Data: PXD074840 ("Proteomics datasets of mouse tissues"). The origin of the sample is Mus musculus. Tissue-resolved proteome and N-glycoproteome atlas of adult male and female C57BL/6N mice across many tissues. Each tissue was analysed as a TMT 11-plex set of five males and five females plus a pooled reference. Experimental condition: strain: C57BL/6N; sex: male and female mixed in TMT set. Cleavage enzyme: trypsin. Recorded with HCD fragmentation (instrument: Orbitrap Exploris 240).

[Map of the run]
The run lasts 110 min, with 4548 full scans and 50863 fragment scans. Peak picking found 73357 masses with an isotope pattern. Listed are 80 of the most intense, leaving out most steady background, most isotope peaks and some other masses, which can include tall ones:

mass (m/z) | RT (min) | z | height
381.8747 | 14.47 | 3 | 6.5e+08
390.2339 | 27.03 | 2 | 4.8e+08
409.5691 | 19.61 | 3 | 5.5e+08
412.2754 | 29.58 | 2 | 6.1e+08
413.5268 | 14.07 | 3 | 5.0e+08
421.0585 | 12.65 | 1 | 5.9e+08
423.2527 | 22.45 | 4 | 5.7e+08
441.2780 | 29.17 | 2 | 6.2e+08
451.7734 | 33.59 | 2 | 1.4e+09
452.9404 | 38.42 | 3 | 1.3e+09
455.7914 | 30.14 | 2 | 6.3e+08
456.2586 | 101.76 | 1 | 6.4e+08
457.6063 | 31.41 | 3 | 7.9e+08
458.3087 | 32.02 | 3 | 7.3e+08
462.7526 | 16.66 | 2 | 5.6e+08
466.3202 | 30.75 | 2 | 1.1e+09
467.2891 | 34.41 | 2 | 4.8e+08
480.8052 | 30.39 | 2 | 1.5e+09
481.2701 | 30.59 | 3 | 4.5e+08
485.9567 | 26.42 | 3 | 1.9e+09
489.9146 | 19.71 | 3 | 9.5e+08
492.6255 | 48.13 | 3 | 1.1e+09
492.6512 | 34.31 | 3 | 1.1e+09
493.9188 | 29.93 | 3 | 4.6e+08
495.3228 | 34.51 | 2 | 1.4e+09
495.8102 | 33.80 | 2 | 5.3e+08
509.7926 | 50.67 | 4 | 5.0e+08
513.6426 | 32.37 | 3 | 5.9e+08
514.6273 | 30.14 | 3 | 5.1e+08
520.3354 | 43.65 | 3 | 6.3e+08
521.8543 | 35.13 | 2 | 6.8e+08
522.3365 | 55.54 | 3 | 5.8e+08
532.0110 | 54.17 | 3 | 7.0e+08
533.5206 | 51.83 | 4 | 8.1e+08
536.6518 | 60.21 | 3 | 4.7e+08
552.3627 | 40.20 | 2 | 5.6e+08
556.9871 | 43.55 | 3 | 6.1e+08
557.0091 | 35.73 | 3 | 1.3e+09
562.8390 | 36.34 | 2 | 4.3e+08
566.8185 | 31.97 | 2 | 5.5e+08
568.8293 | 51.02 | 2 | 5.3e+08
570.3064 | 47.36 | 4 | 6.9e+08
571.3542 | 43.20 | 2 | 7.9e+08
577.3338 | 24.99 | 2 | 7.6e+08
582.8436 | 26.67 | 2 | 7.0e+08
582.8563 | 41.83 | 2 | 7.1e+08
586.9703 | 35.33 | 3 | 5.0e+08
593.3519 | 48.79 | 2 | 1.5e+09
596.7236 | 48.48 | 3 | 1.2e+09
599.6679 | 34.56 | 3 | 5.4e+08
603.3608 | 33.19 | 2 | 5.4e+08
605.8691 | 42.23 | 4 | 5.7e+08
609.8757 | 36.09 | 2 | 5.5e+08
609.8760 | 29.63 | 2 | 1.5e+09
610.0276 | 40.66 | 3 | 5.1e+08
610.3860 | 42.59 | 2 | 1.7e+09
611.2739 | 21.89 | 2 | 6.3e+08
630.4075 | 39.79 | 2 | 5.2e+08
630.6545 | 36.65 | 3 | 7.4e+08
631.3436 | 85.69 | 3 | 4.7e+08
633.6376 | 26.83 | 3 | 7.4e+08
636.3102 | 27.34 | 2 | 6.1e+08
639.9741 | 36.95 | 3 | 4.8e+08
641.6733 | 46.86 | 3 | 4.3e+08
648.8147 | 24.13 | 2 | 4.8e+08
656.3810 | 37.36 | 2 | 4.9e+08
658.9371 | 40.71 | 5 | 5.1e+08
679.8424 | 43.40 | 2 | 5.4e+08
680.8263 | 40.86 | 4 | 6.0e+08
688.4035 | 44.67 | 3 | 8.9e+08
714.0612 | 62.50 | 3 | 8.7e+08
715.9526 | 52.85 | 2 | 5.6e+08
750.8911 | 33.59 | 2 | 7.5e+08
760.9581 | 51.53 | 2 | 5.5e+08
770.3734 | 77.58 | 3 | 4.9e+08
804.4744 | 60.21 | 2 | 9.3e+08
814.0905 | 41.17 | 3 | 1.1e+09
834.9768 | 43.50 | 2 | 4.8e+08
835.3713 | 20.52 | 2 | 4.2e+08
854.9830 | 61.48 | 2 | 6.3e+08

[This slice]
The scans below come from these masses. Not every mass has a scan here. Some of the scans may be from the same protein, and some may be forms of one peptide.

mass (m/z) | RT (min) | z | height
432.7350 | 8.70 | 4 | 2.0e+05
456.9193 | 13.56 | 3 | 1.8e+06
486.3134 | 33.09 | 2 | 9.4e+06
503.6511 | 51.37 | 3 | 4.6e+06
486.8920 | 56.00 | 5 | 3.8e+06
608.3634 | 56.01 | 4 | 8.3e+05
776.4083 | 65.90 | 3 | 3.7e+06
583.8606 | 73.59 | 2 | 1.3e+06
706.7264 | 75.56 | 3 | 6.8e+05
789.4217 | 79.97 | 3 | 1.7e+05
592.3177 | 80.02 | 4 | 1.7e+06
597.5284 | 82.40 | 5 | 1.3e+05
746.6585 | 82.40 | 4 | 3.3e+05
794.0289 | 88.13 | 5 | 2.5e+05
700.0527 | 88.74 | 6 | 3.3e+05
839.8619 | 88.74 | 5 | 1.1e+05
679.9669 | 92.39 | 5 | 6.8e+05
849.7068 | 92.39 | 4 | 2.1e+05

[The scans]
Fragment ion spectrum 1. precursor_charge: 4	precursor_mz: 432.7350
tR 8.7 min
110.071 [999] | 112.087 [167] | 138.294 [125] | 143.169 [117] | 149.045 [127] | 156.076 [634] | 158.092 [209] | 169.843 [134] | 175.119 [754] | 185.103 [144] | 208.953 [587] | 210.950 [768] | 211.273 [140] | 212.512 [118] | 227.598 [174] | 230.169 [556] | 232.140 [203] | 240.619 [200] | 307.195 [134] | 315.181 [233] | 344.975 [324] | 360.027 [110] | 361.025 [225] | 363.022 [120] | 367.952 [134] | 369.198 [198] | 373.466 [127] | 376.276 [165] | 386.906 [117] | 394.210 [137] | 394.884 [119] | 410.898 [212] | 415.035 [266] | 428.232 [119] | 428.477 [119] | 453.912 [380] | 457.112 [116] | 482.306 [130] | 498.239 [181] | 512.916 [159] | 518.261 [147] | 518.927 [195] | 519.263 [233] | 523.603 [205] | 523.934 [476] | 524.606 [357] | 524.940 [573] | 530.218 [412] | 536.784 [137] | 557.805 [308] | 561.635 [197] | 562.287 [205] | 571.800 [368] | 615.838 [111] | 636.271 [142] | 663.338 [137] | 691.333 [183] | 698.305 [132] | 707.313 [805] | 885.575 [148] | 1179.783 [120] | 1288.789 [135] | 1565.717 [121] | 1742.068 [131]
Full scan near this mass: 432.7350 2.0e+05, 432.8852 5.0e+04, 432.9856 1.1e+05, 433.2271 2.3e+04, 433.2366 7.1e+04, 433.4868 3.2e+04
Top hit: (tmt)-QRDEK(tmt)DEHGR
Estimated confidence: 98%
From: Heterogeneous nuclear ribonucleoprotein U-like protein 2 (Hnrnpul2, Q00PI9)
Labelled peaks: 110.071 (imm H); 112.087 (imm R-17); 158.092 (y1-17); 175.119 (y1); 185.103 (y3^2); 230.169 (tag ion); 232.140 (y2); 240.619 (y4-18^2); 315.181 (b3^2); 369.198 (y3); 410.898 (b6^3); 428.232 (parent-18^4); 428.477 (parent-17^4); 453.912 (b7^3); 498.239 (y4); 615.838 (b6^2)

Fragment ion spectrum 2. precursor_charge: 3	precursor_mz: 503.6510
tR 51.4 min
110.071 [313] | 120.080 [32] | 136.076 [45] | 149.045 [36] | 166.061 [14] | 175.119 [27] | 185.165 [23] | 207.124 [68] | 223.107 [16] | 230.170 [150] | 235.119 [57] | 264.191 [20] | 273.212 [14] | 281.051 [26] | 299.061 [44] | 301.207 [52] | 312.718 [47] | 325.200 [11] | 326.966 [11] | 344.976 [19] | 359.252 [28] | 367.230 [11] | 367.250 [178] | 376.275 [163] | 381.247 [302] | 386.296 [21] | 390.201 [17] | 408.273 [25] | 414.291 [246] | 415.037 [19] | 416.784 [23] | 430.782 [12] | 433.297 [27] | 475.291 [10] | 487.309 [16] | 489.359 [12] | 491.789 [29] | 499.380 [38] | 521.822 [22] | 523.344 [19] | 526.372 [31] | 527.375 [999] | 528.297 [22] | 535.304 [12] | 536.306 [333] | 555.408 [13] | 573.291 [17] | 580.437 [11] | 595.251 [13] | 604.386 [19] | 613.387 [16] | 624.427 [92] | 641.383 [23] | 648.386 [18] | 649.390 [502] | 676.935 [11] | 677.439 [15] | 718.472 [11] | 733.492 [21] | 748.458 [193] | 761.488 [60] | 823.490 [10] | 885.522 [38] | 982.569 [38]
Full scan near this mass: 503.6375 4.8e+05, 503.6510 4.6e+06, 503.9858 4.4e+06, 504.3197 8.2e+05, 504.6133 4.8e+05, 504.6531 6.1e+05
Top hit: (tmt)-ALLPHVLC(cam)K(tmt)
Estimated confidence: 99%
From: Heterogeneous nuclear ribonucleoprotein U-like protein 2 (Hnrnpul2, Q00PI9)
Labelled peaks: 110.071 (imm H); 207.124 (int PH-28); 230.170 (tag ion); 235.119 (int PH); 273.212 (a1); 301.207 (b1); 325.200 (y3^2); 359.252 (y1-17); 376.275 (y1); 381.247 (b5^2); 386.296 (a2); 414.291 (b2); 430.782 (b6^2); 491.789 (y6^2); 499.380 (a3); 527.375 (b3); 536.306 (y2); 624.427 (b4); 649.390 (y3); 733.492 (a5); 748.458 (y4); 761.488 (b5); 885.522 (y5); 982.569 (y6)

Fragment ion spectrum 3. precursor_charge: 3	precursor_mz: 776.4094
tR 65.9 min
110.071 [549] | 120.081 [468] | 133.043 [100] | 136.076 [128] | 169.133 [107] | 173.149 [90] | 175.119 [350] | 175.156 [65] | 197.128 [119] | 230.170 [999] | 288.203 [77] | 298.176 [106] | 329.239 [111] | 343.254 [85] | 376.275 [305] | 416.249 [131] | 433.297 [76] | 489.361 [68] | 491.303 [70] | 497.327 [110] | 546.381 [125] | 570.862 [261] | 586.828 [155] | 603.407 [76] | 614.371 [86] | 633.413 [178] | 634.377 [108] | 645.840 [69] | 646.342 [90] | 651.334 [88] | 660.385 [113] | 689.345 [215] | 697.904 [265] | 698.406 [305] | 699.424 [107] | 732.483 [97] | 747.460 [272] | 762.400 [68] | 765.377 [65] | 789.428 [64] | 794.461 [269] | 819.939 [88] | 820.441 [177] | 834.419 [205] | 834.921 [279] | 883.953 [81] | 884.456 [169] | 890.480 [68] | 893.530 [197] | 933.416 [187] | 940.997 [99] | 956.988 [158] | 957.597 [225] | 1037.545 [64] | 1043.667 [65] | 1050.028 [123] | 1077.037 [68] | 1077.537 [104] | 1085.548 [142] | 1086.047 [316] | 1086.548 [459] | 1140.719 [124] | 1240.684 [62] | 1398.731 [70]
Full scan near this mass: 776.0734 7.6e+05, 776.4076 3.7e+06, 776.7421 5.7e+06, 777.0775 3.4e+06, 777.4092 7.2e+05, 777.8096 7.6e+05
Top hit: (tmt)-WGTDEDK(tmt)FTEVLC(cam)LR
Estimated confidence: 99%
From: Annexin A3 (Anxa3, O35639)
Labelled peaks: 120.081 (imm F); 133.043 (imm C(cam)); 175.119 (y1); 230.170 (tag ion); 288.203 (y2); 416.249 (b1); 645.840 (b7^2); 646.342 (b7^2 iso1); 660.385 (y5); 689.345 (b4); 697.904 (y9^2); 698.406 (y9^2 iso1); 789.428 (y6); 819.939 (y11^2); 834.419 (b10^2); 834.921 (b10^2 iso1); 883.953 (b11^2); 884.456 (b11^2 iso1); 890.480 (y7); 933.416 (b6); 1037.545 (y8)

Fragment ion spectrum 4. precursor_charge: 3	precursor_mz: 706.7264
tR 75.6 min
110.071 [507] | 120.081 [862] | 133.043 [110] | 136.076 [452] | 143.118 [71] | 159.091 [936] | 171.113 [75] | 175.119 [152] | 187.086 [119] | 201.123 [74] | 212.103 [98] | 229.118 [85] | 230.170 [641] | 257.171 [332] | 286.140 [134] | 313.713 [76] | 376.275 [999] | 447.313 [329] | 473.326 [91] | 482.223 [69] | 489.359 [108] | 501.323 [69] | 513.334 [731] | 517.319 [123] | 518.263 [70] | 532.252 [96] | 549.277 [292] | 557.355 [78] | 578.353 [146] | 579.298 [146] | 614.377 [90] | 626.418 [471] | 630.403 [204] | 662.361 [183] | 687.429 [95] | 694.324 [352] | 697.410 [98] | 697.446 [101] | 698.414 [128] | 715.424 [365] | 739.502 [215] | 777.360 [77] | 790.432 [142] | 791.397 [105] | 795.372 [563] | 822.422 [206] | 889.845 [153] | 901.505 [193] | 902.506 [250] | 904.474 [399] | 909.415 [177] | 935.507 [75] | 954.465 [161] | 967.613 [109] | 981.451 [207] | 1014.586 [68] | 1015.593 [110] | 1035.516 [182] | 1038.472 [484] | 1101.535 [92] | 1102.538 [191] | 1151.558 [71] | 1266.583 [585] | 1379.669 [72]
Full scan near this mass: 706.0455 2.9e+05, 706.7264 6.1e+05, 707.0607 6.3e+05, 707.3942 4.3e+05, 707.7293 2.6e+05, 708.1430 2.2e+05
Top hit: (tmt)-FSDDTWGIDILLHK(tmt)
Estimated confidence: 99%
From: Serine protease inhibitor A3M (Serpina3m, Q03734)
Labelled peaks: 110.071 (imm H); 120.081 (imm F); 143.118 (int GI-28); 159.091 (imm W); 171.113 (int GI); 201.123 (int ID-28); 229.118 (int ID); 230.170 (tag ion); 257.171 (y2^2); 286.140 (int GID); 313.713 (y3^2); 376.275 (y1); 513.334 (y2); 579.298 (b3); 626.418 (y3); 694.324 (b4); 739.502 (y4); 777.360 (b5-18); 795.372 (b5); 967.613 (y6); 981.451 (b6); 1038.472 (b7); 1151.558 (b8); 1266.583 (b9); 1379.669 (b10)

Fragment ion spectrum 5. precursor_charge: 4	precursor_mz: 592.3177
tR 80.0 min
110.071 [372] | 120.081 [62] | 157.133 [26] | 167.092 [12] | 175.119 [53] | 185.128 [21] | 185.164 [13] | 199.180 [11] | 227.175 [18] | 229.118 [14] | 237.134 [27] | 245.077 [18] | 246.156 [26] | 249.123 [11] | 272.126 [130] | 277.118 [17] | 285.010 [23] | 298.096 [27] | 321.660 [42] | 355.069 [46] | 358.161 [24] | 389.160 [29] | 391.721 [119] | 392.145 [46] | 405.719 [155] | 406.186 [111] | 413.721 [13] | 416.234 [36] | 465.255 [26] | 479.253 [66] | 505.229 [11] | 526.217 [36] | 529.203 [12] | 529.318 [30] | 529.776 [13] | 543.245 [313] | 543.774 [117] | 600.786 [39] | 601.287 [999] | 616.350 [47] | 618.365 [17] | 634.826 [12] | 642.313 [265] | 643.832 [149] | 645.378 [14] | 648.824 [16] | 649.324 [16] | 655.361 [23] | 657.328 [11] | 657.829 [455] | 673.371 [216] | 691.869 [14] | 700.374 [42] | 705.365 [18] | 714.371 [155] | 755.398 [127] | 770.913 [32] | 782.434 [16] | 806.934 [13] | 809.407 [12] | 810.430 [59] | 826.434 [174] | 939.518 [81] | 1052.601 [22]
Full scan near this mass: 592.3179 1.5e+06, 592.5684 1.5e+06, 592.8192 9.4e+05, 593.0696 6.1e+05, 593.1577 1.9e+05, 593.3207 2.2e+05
Top hit: (tmt)-GELSGHFEDLLLAIVHC(cam)AR
Estimated confidence: 99%
From: Annexin A3 (Anxa3, O35639)
Labelled peaks: 110.071 (imm H); 120.081 (imm F); 157.133 (int LA-28); 175.119 (y1); 185.128 (int LA); 199.180 (int LL-28); 227.175 (int LL); 229.118 (int DL); 237.134 (int VH); 245.077 (int ED); 246.156 (y2); 249.123 (int FE-28); 272.126 (y4^2); 277.118 (int FE); 298.096 (int HC(cam)); 321.660 (y5^2); 358.161 (int EDL); 389.160 (y3-17); 392.145 (int FED); 405.719 (b6^2); 406.186 (y3); 413.721 (y7^2); 416.234 (b2); 479.253 (b7^2); 505.229 (int FEDL); 526.217 (y4-17); 529.203 (int HFED); 529.318 (b3); 543.245 (y4); 543.774 (b8^2); 601.287 (b9^2); 616.350 (b4); 642.313 (y5); 645.378 (a5); 648.824 (b10-18^2); 649.324 (b10-18^2 iso1); 655.361 (b5-18); 657.829 (b10^2); 673.371 (b5); 705.365 (b11-18^2); 714.371 (b11^2); 755.398 (y6); 770.913 (b12^2); 782.434 (a6); 809.407 (y7-17); 810.430 (b6); 826.434 (y7); 939.518 (y8); 1052.601 (y9)

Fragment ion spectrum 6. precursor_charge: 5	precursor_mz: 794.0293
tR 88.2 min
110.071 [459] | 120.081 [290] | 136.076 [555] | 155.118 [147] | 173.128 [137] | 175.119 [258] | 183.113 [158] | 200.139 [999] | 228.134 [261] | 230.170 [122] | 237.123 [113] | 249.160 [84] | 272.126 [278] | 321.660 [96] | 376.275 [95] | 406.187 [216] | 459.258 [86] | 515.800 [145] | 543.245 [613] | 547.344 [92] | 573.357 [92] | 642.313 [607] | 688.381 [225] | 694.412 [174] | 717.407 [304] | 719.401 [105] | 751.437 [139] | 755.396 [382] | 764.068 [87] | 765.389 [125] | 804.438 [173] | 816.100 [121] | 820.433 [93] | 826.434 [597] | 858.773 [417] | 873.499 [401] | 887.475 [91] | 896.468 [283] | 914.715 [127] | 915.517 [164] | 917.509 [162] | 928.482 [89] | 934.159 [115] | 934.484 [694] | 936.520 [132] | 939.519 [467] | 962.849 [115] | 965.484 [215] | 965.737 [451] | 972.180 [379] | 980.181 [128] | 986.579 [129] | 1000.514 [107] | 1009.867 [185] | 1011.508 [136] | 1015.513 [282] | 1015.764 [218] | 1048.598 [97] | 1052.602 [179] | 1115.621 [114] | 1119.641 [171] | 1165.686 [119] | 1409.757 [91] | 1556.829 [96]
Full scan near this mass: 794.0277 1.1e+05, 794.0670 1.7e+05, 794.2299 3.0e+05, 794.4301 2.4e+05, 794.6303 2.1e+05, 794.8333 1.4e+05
Against scan 5, the neutral mass is about 1599.87 Da heavier. The peaks in common include scan 5's y4, y4^2, y5, y5^2, y6, y7, y8 and y9.
Top hit: NISQK(tmt)DIEDSIK(tmt)GELSGHFEDLLLAIVHC(cam)AR
Estimated confidence: 90%
From: Annexin A3 (Anxa3, O35639)
Labelled peaks: 110.071 (imm H); 120.081 (imm F); 175.119 (y1); 200.139 (a2); 228.134 (b2); 230.170 (tag ion); 272.126 (y4^2); 321.660 (y5^2); 406.187 (y3); 543.245 (y4); 573.357 (int SQK(tmt)); 642.313 (y5); 688.381 (int SQK(tmt)D); 755.396 (y6); 826.434 (y7); 915.517 (b6); 934.484 (b21^3); 939.519 (y8); 972.180 (b22^3); 980.181 (y24^3); 1009.867 (b23^3); 1052.602 (y9); 1165.686 (y10); 1409.757 (y12); 1556.829 (y13)

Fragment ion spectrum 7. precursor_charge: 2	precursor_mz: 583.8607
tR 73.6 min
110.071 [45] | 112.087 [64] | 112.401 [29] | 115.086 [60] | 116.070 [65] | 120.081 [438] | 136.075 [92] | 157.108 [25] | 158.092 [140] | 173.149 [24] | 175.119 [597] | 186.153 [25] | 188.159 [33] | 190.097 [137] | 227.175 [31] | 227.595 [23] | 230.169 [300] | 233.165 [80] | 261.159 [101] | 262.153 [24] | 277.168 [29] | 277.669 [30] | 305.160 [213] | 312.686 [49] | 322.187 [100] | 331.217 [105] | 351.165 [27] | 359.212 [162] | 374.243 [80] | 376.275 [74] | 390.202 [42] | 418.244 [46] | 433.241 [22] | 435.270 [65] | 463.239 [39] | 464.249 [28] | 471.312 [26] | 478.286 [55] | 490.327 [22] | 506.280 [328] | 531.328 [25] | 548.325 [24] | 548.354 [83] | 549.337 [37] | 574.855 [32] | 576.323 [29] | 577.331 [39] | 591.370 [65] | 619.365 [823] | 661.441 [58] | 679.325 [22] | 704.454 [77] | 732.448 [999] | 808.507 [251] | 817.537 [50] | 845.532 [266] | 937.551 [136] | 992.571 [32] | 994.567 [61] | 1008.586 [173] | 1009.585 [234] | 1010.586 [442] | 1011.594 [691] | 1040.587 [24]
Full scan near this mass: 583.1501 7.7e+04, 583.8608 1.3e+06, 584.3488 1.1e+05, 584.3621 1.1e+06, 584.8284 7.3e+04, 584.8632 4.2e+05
Top hit: (tmt)-EFLLIFR
Estimated confidence: 99%
From: EF-hand domain-containing protein D2 (Efhd2, Q9D8Y0)
Labelled peaks: 112.087 (imm R-17); 120.081 (imm F); 157.108 (y1-18); 158.092 (y1-17); 175.119 (y1); 227.175 (int LL); 230.169 (tag ion); 233.165 (int FL-28); 261.159 (int FL); 305.160 (y2-17); 322.187 (y2); 359.212 (b1); 374.243 (int FLL); 418.244 (y3-17); 435.270 (y3); 478.286 (a2); 506.280 (b2); 531.328 (y4-17); 548.354 (y4); 574.855 (parent-18^2); 591.370 (a3); 619.365 (b3); 661.441 (y5); 704.454 (a4); 732.448 (b4); 808.507 (y6); 817.537 (a5); 845.532 (b5)

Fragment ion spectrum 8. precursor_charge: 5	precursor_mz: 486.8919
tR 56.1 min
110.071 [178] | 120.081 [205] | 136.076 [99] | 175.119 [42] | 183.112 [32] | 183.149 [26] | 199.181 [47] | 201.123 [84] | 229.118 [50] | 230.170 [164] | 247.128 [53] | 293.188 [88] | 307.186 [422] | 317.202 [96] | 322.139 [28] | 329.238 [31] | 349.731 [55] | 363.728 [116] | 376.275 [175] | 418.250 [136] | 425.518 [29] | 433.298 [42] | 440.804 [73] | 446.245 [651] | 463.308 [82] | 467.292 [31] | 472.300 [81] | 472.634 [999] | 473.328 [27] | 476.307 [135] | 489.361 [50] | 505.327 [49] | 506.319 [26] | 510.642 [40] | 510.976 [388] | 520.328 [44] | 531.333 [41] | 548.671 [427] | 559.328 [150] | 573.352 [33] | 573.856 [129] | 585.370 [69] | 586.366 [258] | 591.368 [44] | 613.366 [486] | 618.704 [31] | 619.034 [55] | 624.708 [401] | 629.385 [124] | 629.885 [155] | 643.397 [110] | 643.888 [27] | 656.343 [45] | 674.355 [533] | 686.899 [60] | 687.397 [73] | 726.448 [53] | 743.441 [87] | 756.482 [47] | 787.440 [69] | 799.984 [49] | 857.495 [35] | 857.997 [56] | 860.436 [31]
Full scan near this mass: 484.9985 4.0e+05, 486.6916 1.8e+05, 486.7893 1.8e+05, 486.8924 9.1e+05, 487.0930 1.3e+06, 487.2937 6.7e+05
Top hit: (tmt)-SEIDLLDIRHEFK(tmt)K(tmt)
Estimated confidence: 99%
From: Annexin A3 (Anxa3, O35639)
Labelled peaks: 110.071 (imm H); 120.081 (imm F); 201.123 (int ID-28); 229.118 (int ID); 230.170 (tag ion); 317.202 (b1); 376.275 (y1); 418.250 (a2); 440.804 (y3^2); 446.245 (b2); 472.634 (y7^3); 505.327 (y4^2); 510.976 (y8^3); 531.333 (a3); 548.671 (y9^3); 559.328 (b3); 573.856 (y5^2); 586.366 (y10^3); 624.708 (y11^3); 643.397 (y6-17^2); 656.343 (b4-18); 674.355 (b4); 787.440 (b5)

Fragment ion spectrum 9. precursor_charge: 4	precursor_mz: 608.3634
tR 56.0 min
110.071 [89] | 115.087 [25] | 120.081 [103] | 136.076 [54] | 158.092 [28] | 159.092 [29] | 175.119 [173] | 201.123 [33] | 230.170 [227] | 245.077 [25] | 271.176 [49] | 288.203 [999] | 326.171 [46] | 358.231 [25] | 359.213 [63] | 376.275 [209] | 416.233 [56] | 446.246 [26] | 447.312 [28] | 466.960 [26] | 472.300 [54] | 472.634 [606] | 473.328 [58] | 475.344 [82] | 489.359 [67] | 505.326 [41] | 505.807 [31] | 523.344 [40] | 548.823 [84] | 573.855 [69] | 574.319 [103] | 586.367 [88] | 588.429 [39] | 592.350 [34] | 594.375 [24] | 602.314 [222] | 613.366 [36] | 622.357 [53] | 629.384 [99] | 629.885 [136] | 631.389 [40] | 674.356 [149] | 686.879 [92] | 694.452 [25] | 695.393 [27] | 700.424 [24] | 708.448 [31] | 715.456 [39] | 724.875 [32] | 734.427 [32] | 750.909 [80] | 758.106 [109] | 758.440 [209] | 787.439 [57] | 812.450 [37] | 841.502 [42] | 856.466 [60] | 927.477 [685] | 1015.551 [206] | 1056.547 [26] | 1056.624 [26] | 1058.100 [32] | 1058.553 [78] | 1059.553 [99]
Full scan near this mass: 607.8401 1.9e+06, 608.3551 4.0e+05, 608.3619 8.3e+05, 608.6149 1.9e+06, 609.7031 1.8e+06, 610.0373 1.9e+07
The same neutral mass as scan 8, at another charge and at about the same time. Recurring here: that scan's b2, b4, b5, y1, y4^2, y5^2, y7^3 and y10^3.
Top hit: (tmt)-SEIDLLDIRHEFK(tmt)K(tmt)
Estimated confidence: 98%
From: Annexin A3 (Anxa3, O35639)
Labelled peaks: 110.071 (imm H); 120.081 (imm F); 230.170 (tag ion); 376.275 (y1); 446.246 (b2); 472.634 (y7^3); 505.326 (y4^2); 573.855 (y5^2); 586.367 (y10^3); 674.356 (b4); 708.448 (y7^2); 787.439 (b5); 1015.551 (b7)

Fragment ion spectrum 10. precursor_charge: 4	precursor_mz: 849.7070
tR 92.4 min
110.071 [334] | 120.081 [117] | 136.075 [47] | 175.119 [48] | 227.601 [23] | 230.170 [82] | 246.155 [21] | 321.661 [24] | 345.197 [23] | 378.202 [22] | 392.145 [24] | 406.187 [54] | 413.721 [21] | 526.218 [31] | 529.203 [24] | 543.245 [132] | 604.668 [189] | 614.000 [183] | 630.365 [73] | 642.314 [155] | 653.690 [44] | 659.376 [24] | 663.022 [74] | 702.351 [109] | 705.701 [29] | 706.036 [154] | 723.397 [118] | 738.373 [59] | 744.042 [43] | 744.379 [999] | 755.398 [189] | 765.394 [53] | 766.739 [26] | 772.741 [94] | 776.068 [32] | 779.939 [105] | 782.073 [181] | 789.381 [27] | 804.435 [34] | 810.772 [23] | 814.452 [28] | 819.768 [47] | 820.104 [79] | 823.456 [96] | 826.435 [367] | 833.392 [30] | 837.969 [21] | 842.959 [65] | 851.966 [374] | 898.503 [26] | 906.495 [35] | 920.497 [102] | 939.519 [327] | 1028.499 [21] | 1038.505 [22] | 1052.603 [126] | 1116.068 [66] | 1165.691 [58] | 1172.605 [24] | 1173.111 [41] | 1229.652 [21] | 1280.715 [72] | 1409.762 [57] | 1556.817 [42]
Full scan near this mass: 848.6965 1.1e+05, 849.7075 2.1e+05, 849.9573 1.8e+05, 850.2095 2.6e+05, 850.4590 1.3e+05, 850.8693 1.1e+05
Compared with scan 6, the neutral mass is about 570.31 Da lighter. The peaks in common include scan 6's y5^2, y6, y7, y8, y9, y10, y12 and y13. Shifted by that mass, divided by the ion's charge: scan 6's b6 to 345.197 (b1 here), b21^3 to 744.379 (b16^3 here), b22^3 to 782.073 (b17^3 here), b23^3 to 819.768 (b18^3 here).
Top hit: (tmt)-DIEDSIK(tmt)GELSGHFEDLLLAIVHC(cam)AR
Estimated confidence: 99%
From: Annexin A3 (Anxa3, O35639)
Labelled peaks: 110.071 (imm H); 120.081 (imm F); 175.119 (y1); 230.170 (tag ion); 246.155 (y2); 321.661 (y5^2); 345.197 (b1); 378.202 (y6^2); 392.145 (int FED); 406.187 (y3); 413.721 (y7^2); 526.218 (y4-17); 529.203 (int HFED); 543.245 (y4); 614.000 (b13^3); 630.365 (b7^2); 642.314 (y5); 663.022 (b14^3); 702.351 (b4); 706.036 (b15^3); 723.397 (b9^2); 738.373 (y6-17); 744.379 (b16^3); 755.398 (y6); 779.939 (b10^2); 782.073 (b17^3); 789.381 (b5); 814.452 (b11-18^2); 819.768 (b18^3); 820.104 (b18^3 iso1); 823.456 (b11^2); 826.435 (y7); 842.959 (b12-18^2); 851.966 (b12^2); 920.497 (b13^2); 939.519 (y8); 1052.603 (y9); 1116.068 (b16^2); 1165.691 (y10); 1172.605 (b17^2); 1173.111 (b17^2 iso1); 1280.715 (y11); 1409.762 (y12); 1556.817 (y13)

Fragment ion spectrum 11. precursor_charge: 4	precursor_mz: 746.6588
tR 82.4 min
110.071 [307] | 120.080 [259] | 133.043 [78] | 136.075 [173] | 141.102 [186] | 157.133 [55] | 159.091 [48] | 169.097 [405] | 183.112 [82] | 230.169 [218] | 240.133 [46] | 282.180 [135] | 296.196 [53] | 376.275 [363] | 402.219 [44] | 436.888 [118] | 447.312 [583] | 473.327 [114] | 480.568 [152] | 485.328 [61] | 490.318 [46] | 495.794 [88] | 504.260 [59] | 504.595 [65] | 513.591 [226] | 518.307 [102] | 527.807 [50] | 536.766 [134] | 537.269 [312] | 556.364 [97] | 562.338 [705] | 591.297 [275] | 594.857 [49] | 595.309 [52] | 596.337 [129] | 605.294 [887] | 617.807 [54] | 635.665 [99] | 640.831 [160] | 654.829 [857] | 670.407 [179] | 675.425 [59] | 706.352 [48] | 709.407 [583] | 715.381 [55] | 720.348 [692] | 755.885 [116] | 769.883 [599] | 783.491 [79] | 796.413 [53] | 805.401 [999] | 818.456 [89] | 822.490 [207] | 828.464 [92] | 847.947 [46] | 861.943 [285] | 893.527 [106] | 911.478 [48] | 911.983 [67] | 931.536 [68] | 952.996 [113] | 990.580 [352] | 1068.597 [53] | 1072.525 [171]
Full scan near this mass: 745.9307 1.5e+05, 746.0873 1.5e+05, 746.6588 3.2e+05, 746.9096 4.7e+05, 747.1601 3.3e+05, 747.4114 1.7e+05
Top hit: (tmt)-GDLSGHFEHVMVALVTAPALFDAK(tmt)
Estimated confidence: 99%
From: Annexin A3 (Anxa3, O35639)
Labelled peaks: 110.071 (imm H); 120.080 (imm F); 141.102 (int AP-28); 169.097 (int AP); 230.169 (tag ion); 240.133 (int APA); 282.180 (int PAL); 376.275 (y1); 402.219 (b2); 436.888 (b10^3); 447.312 (y2); 480.568 (b11^3); 495.794 (y7^2); 513.591 (b12^3); 536.766 (b8^2); 537.269 (b13^3); 562.338 (y3); 605.294 (b9^2); 654.829 (b10^2); 709.407 (y4); 720.348 (b11^2); 769.883 (b12^2); 796.413 (b6); 805.401 (b13^2); 822.490 (y5); 861.943 (b14^2); 893.527 (y6); 911.478 (b15^2); 911.983 (b15^2 iso1); 952.996 (b16-18^2); 990.580 (y7); 1072.525 (b8)

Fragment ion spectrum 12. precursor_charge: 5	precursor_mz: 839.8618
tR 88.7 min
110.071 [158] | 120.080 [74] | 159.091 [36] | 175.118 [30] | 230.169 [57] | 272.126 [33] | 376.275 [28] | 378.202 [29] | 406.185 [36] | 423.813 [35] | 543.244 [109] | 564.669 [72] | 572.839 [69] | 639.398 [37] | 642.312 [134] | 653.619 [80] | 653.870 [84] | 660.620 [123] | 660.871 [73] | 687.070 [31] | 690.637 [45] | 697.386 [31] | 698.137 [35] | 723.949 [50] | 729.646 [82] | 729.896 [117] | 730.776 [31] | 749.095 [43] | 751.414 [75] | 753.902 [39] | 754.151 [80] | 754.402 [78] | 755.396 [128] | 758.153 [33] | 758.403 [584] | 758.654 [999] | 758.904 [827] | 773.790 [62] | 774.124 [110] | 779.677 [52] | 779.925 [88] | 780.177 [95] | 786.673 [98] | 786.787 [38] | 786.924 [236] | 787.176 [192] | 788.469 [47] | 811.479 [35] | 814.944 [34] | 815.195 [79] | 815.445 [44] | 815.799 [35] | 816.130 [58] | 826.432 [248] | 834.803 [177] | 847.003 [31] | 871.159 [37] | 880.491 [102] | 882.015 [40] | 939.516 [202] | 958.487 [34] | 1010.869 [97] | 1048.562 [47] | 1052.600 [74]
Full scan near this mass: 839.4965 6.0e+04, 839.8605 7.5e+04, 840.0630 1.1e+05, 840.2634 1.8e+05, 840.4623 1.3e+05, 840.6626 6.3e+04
Against scan 6, this peptide measures about 229.16 Da heavier. Shared peaks include that scan's y3, y4, y4^2, y5, y6, y7, y8 and y9. Shifted by that mass, divided by the ion's charge: that scan's b21^3 to 1010.869, b22^3 to 1048.562.
Top hit: (tmt)-NISQK(tmt)DIEDSIK(tmt)GELSGHFEDLLLAIVHC(cam)AR
Estimated confidence: 99%
From: Annexin A3 (Anxa3, O35639)
Labelled peaks: 110.071 (imm H); 120.080 (imm F); 175.118 (y1); 230.169 (tag ion); 272.126 (y4^2); 378.202 (y6^2); 406.185 (y3); 543.244 (y4); 572.839 (b6^2); 642.312 (y5); 687.070 (b12^3); 749.095 (b14^3); 751.414 (b9^2); 755.396 (y6); 786.787 (b15^3); 815.799 (b16^3); 816.130 (b16^3 iso1); 826.432 (y7); 834.803 (b17^3); 880.491 (b18^3); 939.516 (y8); 1010.869 (b21^3); 1048.562 (b22^3); 1052.600 (y9)

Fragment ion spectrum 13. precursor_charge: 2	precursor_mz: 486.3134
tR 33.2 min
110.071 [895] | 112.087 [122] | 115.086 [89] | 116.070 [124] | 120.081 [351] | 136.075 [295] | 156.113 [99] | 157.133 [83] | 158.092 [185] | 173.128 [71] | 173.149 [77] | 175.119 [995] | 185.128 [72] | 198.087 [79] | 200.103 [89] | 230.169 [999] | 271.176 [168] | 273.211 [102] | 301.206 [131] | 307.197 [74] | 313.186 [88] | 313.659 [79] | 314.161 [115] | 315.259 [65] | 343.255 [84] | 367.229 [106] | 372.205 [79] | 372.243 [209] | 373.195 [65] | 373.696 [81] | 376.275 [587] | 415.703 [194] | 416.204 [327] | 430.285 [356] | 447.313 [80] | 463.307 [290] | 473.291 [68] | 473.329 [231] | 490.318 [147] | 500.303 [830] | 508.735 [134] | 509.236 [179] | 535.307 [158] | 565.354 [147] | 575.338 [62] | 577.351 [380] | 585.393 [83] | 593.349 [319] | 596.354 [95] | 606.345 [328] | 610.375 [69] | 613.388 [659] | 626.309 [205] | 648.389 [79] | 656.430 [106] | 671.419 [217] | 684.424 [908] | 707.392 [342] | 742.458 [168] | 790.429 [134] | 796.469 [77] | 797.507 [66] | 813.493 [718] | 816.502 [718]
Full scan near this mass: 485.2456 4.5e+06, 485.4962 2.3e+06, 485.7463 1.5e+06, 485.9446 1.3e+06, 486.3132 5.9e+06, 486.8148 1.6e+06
Top hit: (tmt)-AAQLAIR
Estimated confidence: 98%
From: Large ribosomal subunit protein eL32 (Rpl32, P62911) (or a close relative)
Labelled peaks: 112.087 (imm R-17); 158.092 (y1-17); 175.119 (y1); 230.169 (tag ion); 271.176 (y2-17); 273.211 (a1); 301.206 (b1); 313.186 (int AQL); 372.243 (b2); 500.303 (b3); 585.393 (a4); 596.354 (b4-17); 613.388 (b4); 656.430 (a5); 671.419 (y6); 684.424 (b5); 797.507 (b6)

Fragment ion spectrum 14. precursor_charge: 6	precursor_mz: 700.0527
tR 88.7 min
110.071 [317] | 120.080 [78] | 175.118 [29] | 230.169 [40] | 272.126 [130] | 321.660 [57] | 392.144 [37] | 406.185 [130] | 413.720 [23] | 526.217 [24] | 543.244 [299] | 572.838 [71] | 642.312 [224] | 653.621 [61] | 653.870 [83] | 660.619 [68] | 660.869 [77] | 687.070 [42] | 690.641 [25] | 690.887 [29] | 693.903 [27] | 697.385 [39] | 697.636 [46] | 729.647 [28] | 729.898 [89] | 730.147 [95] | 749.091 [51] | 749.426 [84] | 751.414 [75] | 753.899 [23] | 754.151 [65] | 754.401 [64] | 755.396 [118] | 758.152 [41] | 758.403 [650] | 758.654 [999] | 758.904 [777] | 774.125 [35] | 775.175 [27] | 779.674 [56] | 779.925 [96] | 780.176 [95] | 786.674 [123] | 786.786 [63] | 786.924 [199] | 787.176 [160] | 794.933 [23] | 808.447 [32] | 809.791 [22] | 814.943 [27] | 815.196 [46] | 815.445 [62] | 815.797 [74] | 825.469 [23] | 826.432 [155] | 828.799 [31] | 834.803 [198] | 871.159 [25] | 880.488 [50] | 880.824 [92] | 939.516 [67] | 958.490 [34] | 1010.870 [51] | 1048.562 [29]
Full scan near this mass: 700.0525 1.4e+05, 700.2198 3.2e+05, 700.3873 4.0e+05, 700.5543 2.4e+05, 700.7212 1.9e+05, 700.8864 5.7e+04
Same neutral mass as scan 12, at another charge and at about the same time. Recurring here: that scan's y1, y3, y4, y4^2, y5, y6, y7 and y8.
Top hit: (tmt)-NISQK(tmt)DIEDSIK(tmt)GELSGHFEDLLLAIVHC(cam)AR
Estimated confidence: 99%
From: Annexin A3 (Anxa3, O35639)
Labelled peaks: 110.071 (imm H); 120.080 (imm F); 175.118 (y1); 230.169 (tag ion); 272.126 (y4^2); 321.660 (y5^2); 392.144 (int FED); 406.185 (y3); 413.720 (y7^2); 526.217 (y4-17); 543.244 (y4); 572.838 (b6^2); 642.312 (y5); 687.070 (b12^3); 693.903 (b8^2); 749.091 (b14^3); 749.426 (b14^3 iso1); 751.414 (b9^2); 755.396 (y6); 786.786 (b15^3); 794.933 (b10^2); 815.797 (b16^3); 826.432 (y7); 834.803 (b17^3); 880.488 (b18^3); 880.824 (b18^3 iso1); 939.516 (y8); 1010.870 (b21^3); 1048.562 (b22^3)

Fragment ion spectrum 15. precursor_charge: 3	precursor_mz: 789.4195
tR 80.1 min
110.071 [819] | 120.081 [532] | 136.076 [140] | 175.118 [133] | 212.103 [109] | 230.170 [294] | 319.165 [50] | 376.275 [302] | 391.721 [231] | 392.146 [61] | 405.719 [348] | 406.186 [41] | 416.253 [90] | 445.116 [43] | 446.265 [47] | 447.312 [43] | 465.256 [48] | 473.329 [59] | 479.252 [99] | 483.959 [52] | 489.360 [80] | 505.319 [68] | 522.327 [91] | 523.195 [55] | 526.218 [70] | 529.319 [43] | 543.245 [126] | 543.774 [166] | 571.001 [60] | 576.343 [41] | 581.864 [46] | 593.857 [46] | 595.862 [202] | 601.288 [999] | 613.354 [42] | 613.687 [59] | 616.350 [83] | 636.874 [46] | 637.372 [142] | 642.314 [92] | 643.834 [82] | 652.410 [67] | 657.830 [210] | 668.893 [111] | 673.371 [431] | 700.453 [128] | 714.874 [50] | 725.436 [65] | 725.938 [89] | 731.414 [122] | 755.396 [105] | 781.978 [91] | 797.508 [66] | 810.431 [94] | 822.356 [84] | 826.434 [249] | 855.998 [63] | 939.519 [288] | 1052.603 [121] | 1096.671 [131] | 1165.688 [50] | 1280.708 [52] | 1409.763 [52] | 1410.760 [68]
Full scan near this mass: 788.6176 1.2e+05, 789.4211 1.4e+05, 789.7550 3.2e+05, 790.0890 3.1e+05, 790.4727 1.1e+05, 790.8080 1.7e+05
Same neutral mass as scan 5, at another charge and at about the same time. The peaks in common include scan 5's y1, y3, y4, y5, y6, y7, y8 and y9.
Top hit: (tmt)-GELSGHFEDLLLAIVHC(cam)AR
Estimated confidence: 99%
From: Annexin A3 (Anxa3, O35639)
Labelled peaks: 110.071 (imm H); 120.081 (imm F); 175.118 (y1); 230.170 (tag ion); 392.146 (int FED); 405.719 (b6^2); 406.186 (y3); 479.252 (b7^2); 526.218 (y4-17); 529.319 (b3); 543.245 (y4); 543.774 (b8^2); 601.288 (b9^2); 616.350 (b4); 642.314 (y5); 657.830 (b10^2); 673.371 (b5); 755.396 (y6); 810.431 (b6); 826.434 (y7); 939.519 (y8); 1052.603 (y9); 1165.688 (y10); 1280.708 (y11); 1409.763 (y12); 1410.760 (y12 iso1)

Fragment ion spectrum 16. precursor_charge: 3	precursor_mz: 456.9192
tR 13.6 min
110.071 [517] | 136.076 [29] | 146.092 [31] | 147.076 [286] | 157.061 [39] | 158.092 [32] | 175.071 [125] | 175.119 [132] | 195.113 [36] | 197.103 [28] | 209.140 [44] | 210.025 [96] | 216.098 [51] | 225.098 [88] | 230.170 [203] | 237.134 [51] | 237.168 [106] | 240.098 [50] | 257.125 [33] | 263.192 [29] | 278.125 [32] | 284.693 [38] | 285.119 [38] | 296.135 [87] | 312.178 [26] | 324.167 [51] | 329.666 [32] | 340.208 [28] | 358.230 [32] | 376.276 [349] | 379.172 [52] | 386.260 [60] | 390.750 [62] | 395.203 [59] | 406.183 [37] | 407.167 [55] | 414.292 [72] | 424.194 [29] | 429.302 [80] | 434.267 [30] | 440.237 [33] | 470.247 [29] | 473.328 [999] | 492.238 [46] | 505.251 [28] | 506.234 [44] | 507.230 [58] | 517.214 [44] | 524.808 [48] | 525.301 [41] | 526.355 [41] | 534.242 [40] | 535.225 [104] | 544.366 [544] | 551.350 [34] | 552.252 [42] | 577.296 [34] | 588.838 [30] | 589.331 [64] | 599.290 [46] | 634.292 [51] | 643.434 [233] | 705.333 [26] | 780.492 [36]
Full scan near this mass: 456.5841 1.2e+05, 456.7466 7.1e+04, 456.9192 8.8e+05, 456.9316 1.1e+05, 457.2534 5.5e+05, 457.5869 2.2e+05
Top hit: none found

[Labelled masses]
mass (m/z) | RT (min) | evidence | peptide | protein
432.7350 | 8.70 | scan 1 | (tmt)-QRDEK(tmt)DEHGR | Hnrnpul2
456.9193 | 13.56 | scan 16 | not assigned | -
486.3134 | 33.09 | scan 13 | (tmt)-AAQLAIR | Rpl32 (or a close relative)
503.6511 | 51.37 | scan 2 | (tmt)-ALLPHVLC(cam)K(tmt) | Hnrnpul2
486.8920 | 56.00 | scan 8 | (tmt)-SEIDLLDIRHEFK(tmt)K(tmt) | Anxa3
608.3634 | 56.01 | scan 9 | (tmt)-SEIDLLDIRHEFK(tmt)K(tmt) | Anxa3
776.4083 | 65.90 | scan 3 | (tmt)-WGTDEDK(tmt)FTEVLC(cam)LR | Anxa3
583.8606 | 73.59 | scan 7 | (tmt)-EFLLIFR | Efhd2
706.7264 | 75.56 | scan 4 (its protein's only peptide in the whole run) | (tmt)-FSDDTWGIDILLHK(tmt) | Serpina3m (rests on one peptide)
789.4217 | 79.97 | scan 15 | (tmt)-GELSGHFEDLLLAIVHC(cam)AR | Anxa3
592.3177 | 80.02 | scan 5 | (tmt)-GELSGHFEDLLLAIVHC(cam)AR | Anxa3
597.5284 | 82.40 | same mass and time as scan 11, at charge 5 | (tmt)-GDLSGHFEHVMVALVTAPALFDAK(tmt) | Anxa3
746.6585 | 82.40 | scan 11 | (tmt)-GDLSGHFEHVMVALVTAPALFDAK(tmt) | Anxa3
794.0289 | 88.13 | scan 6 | NISQK(tmt)DIEDSIK(tmt)GELSGHFEDLLLAIVHC(cam)AR | Anxa3
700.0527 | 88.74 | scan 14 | (tmt)-NISQK(tmt)DIEDSIK(tmt)GELSGHFEDLLLAIVHC(cam)AR | Anxa3
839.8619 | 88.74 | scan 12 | (tmt)-NISQK(tmt)DIEDSIK(tmt)GELSGHFEDLLLAIVHC(cam)AR | Anxa3
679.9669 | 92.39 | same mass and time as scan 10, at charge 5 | (tmt)-DIEDSIK(tmt)GELSGHFEDLLLAIVHC(cam)AR | Anxa3
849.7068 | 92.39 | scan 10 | (tmt)-DIEDSIK(tmt)GELSGHFEDLLLAIVHC(cam)AR | Anxa3

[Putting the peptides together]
- Scans 1 and 2: 2 peptides of Heterogeneous nuclear ribonucleoprotein U-like protein 2 (Hnrnpul2, Q00PI9). These scans cover residues 201-210 and 396-404 of its 745 residues.
- Scans 3, 5, 6, 8, 9, 10, 11, 12, 14 and 15: 6 peptides of Annexin A3 (Anxa3, O35639). These scans cover residues 74-97, 190-204, 218-248 and 280-293 of its 323 residues.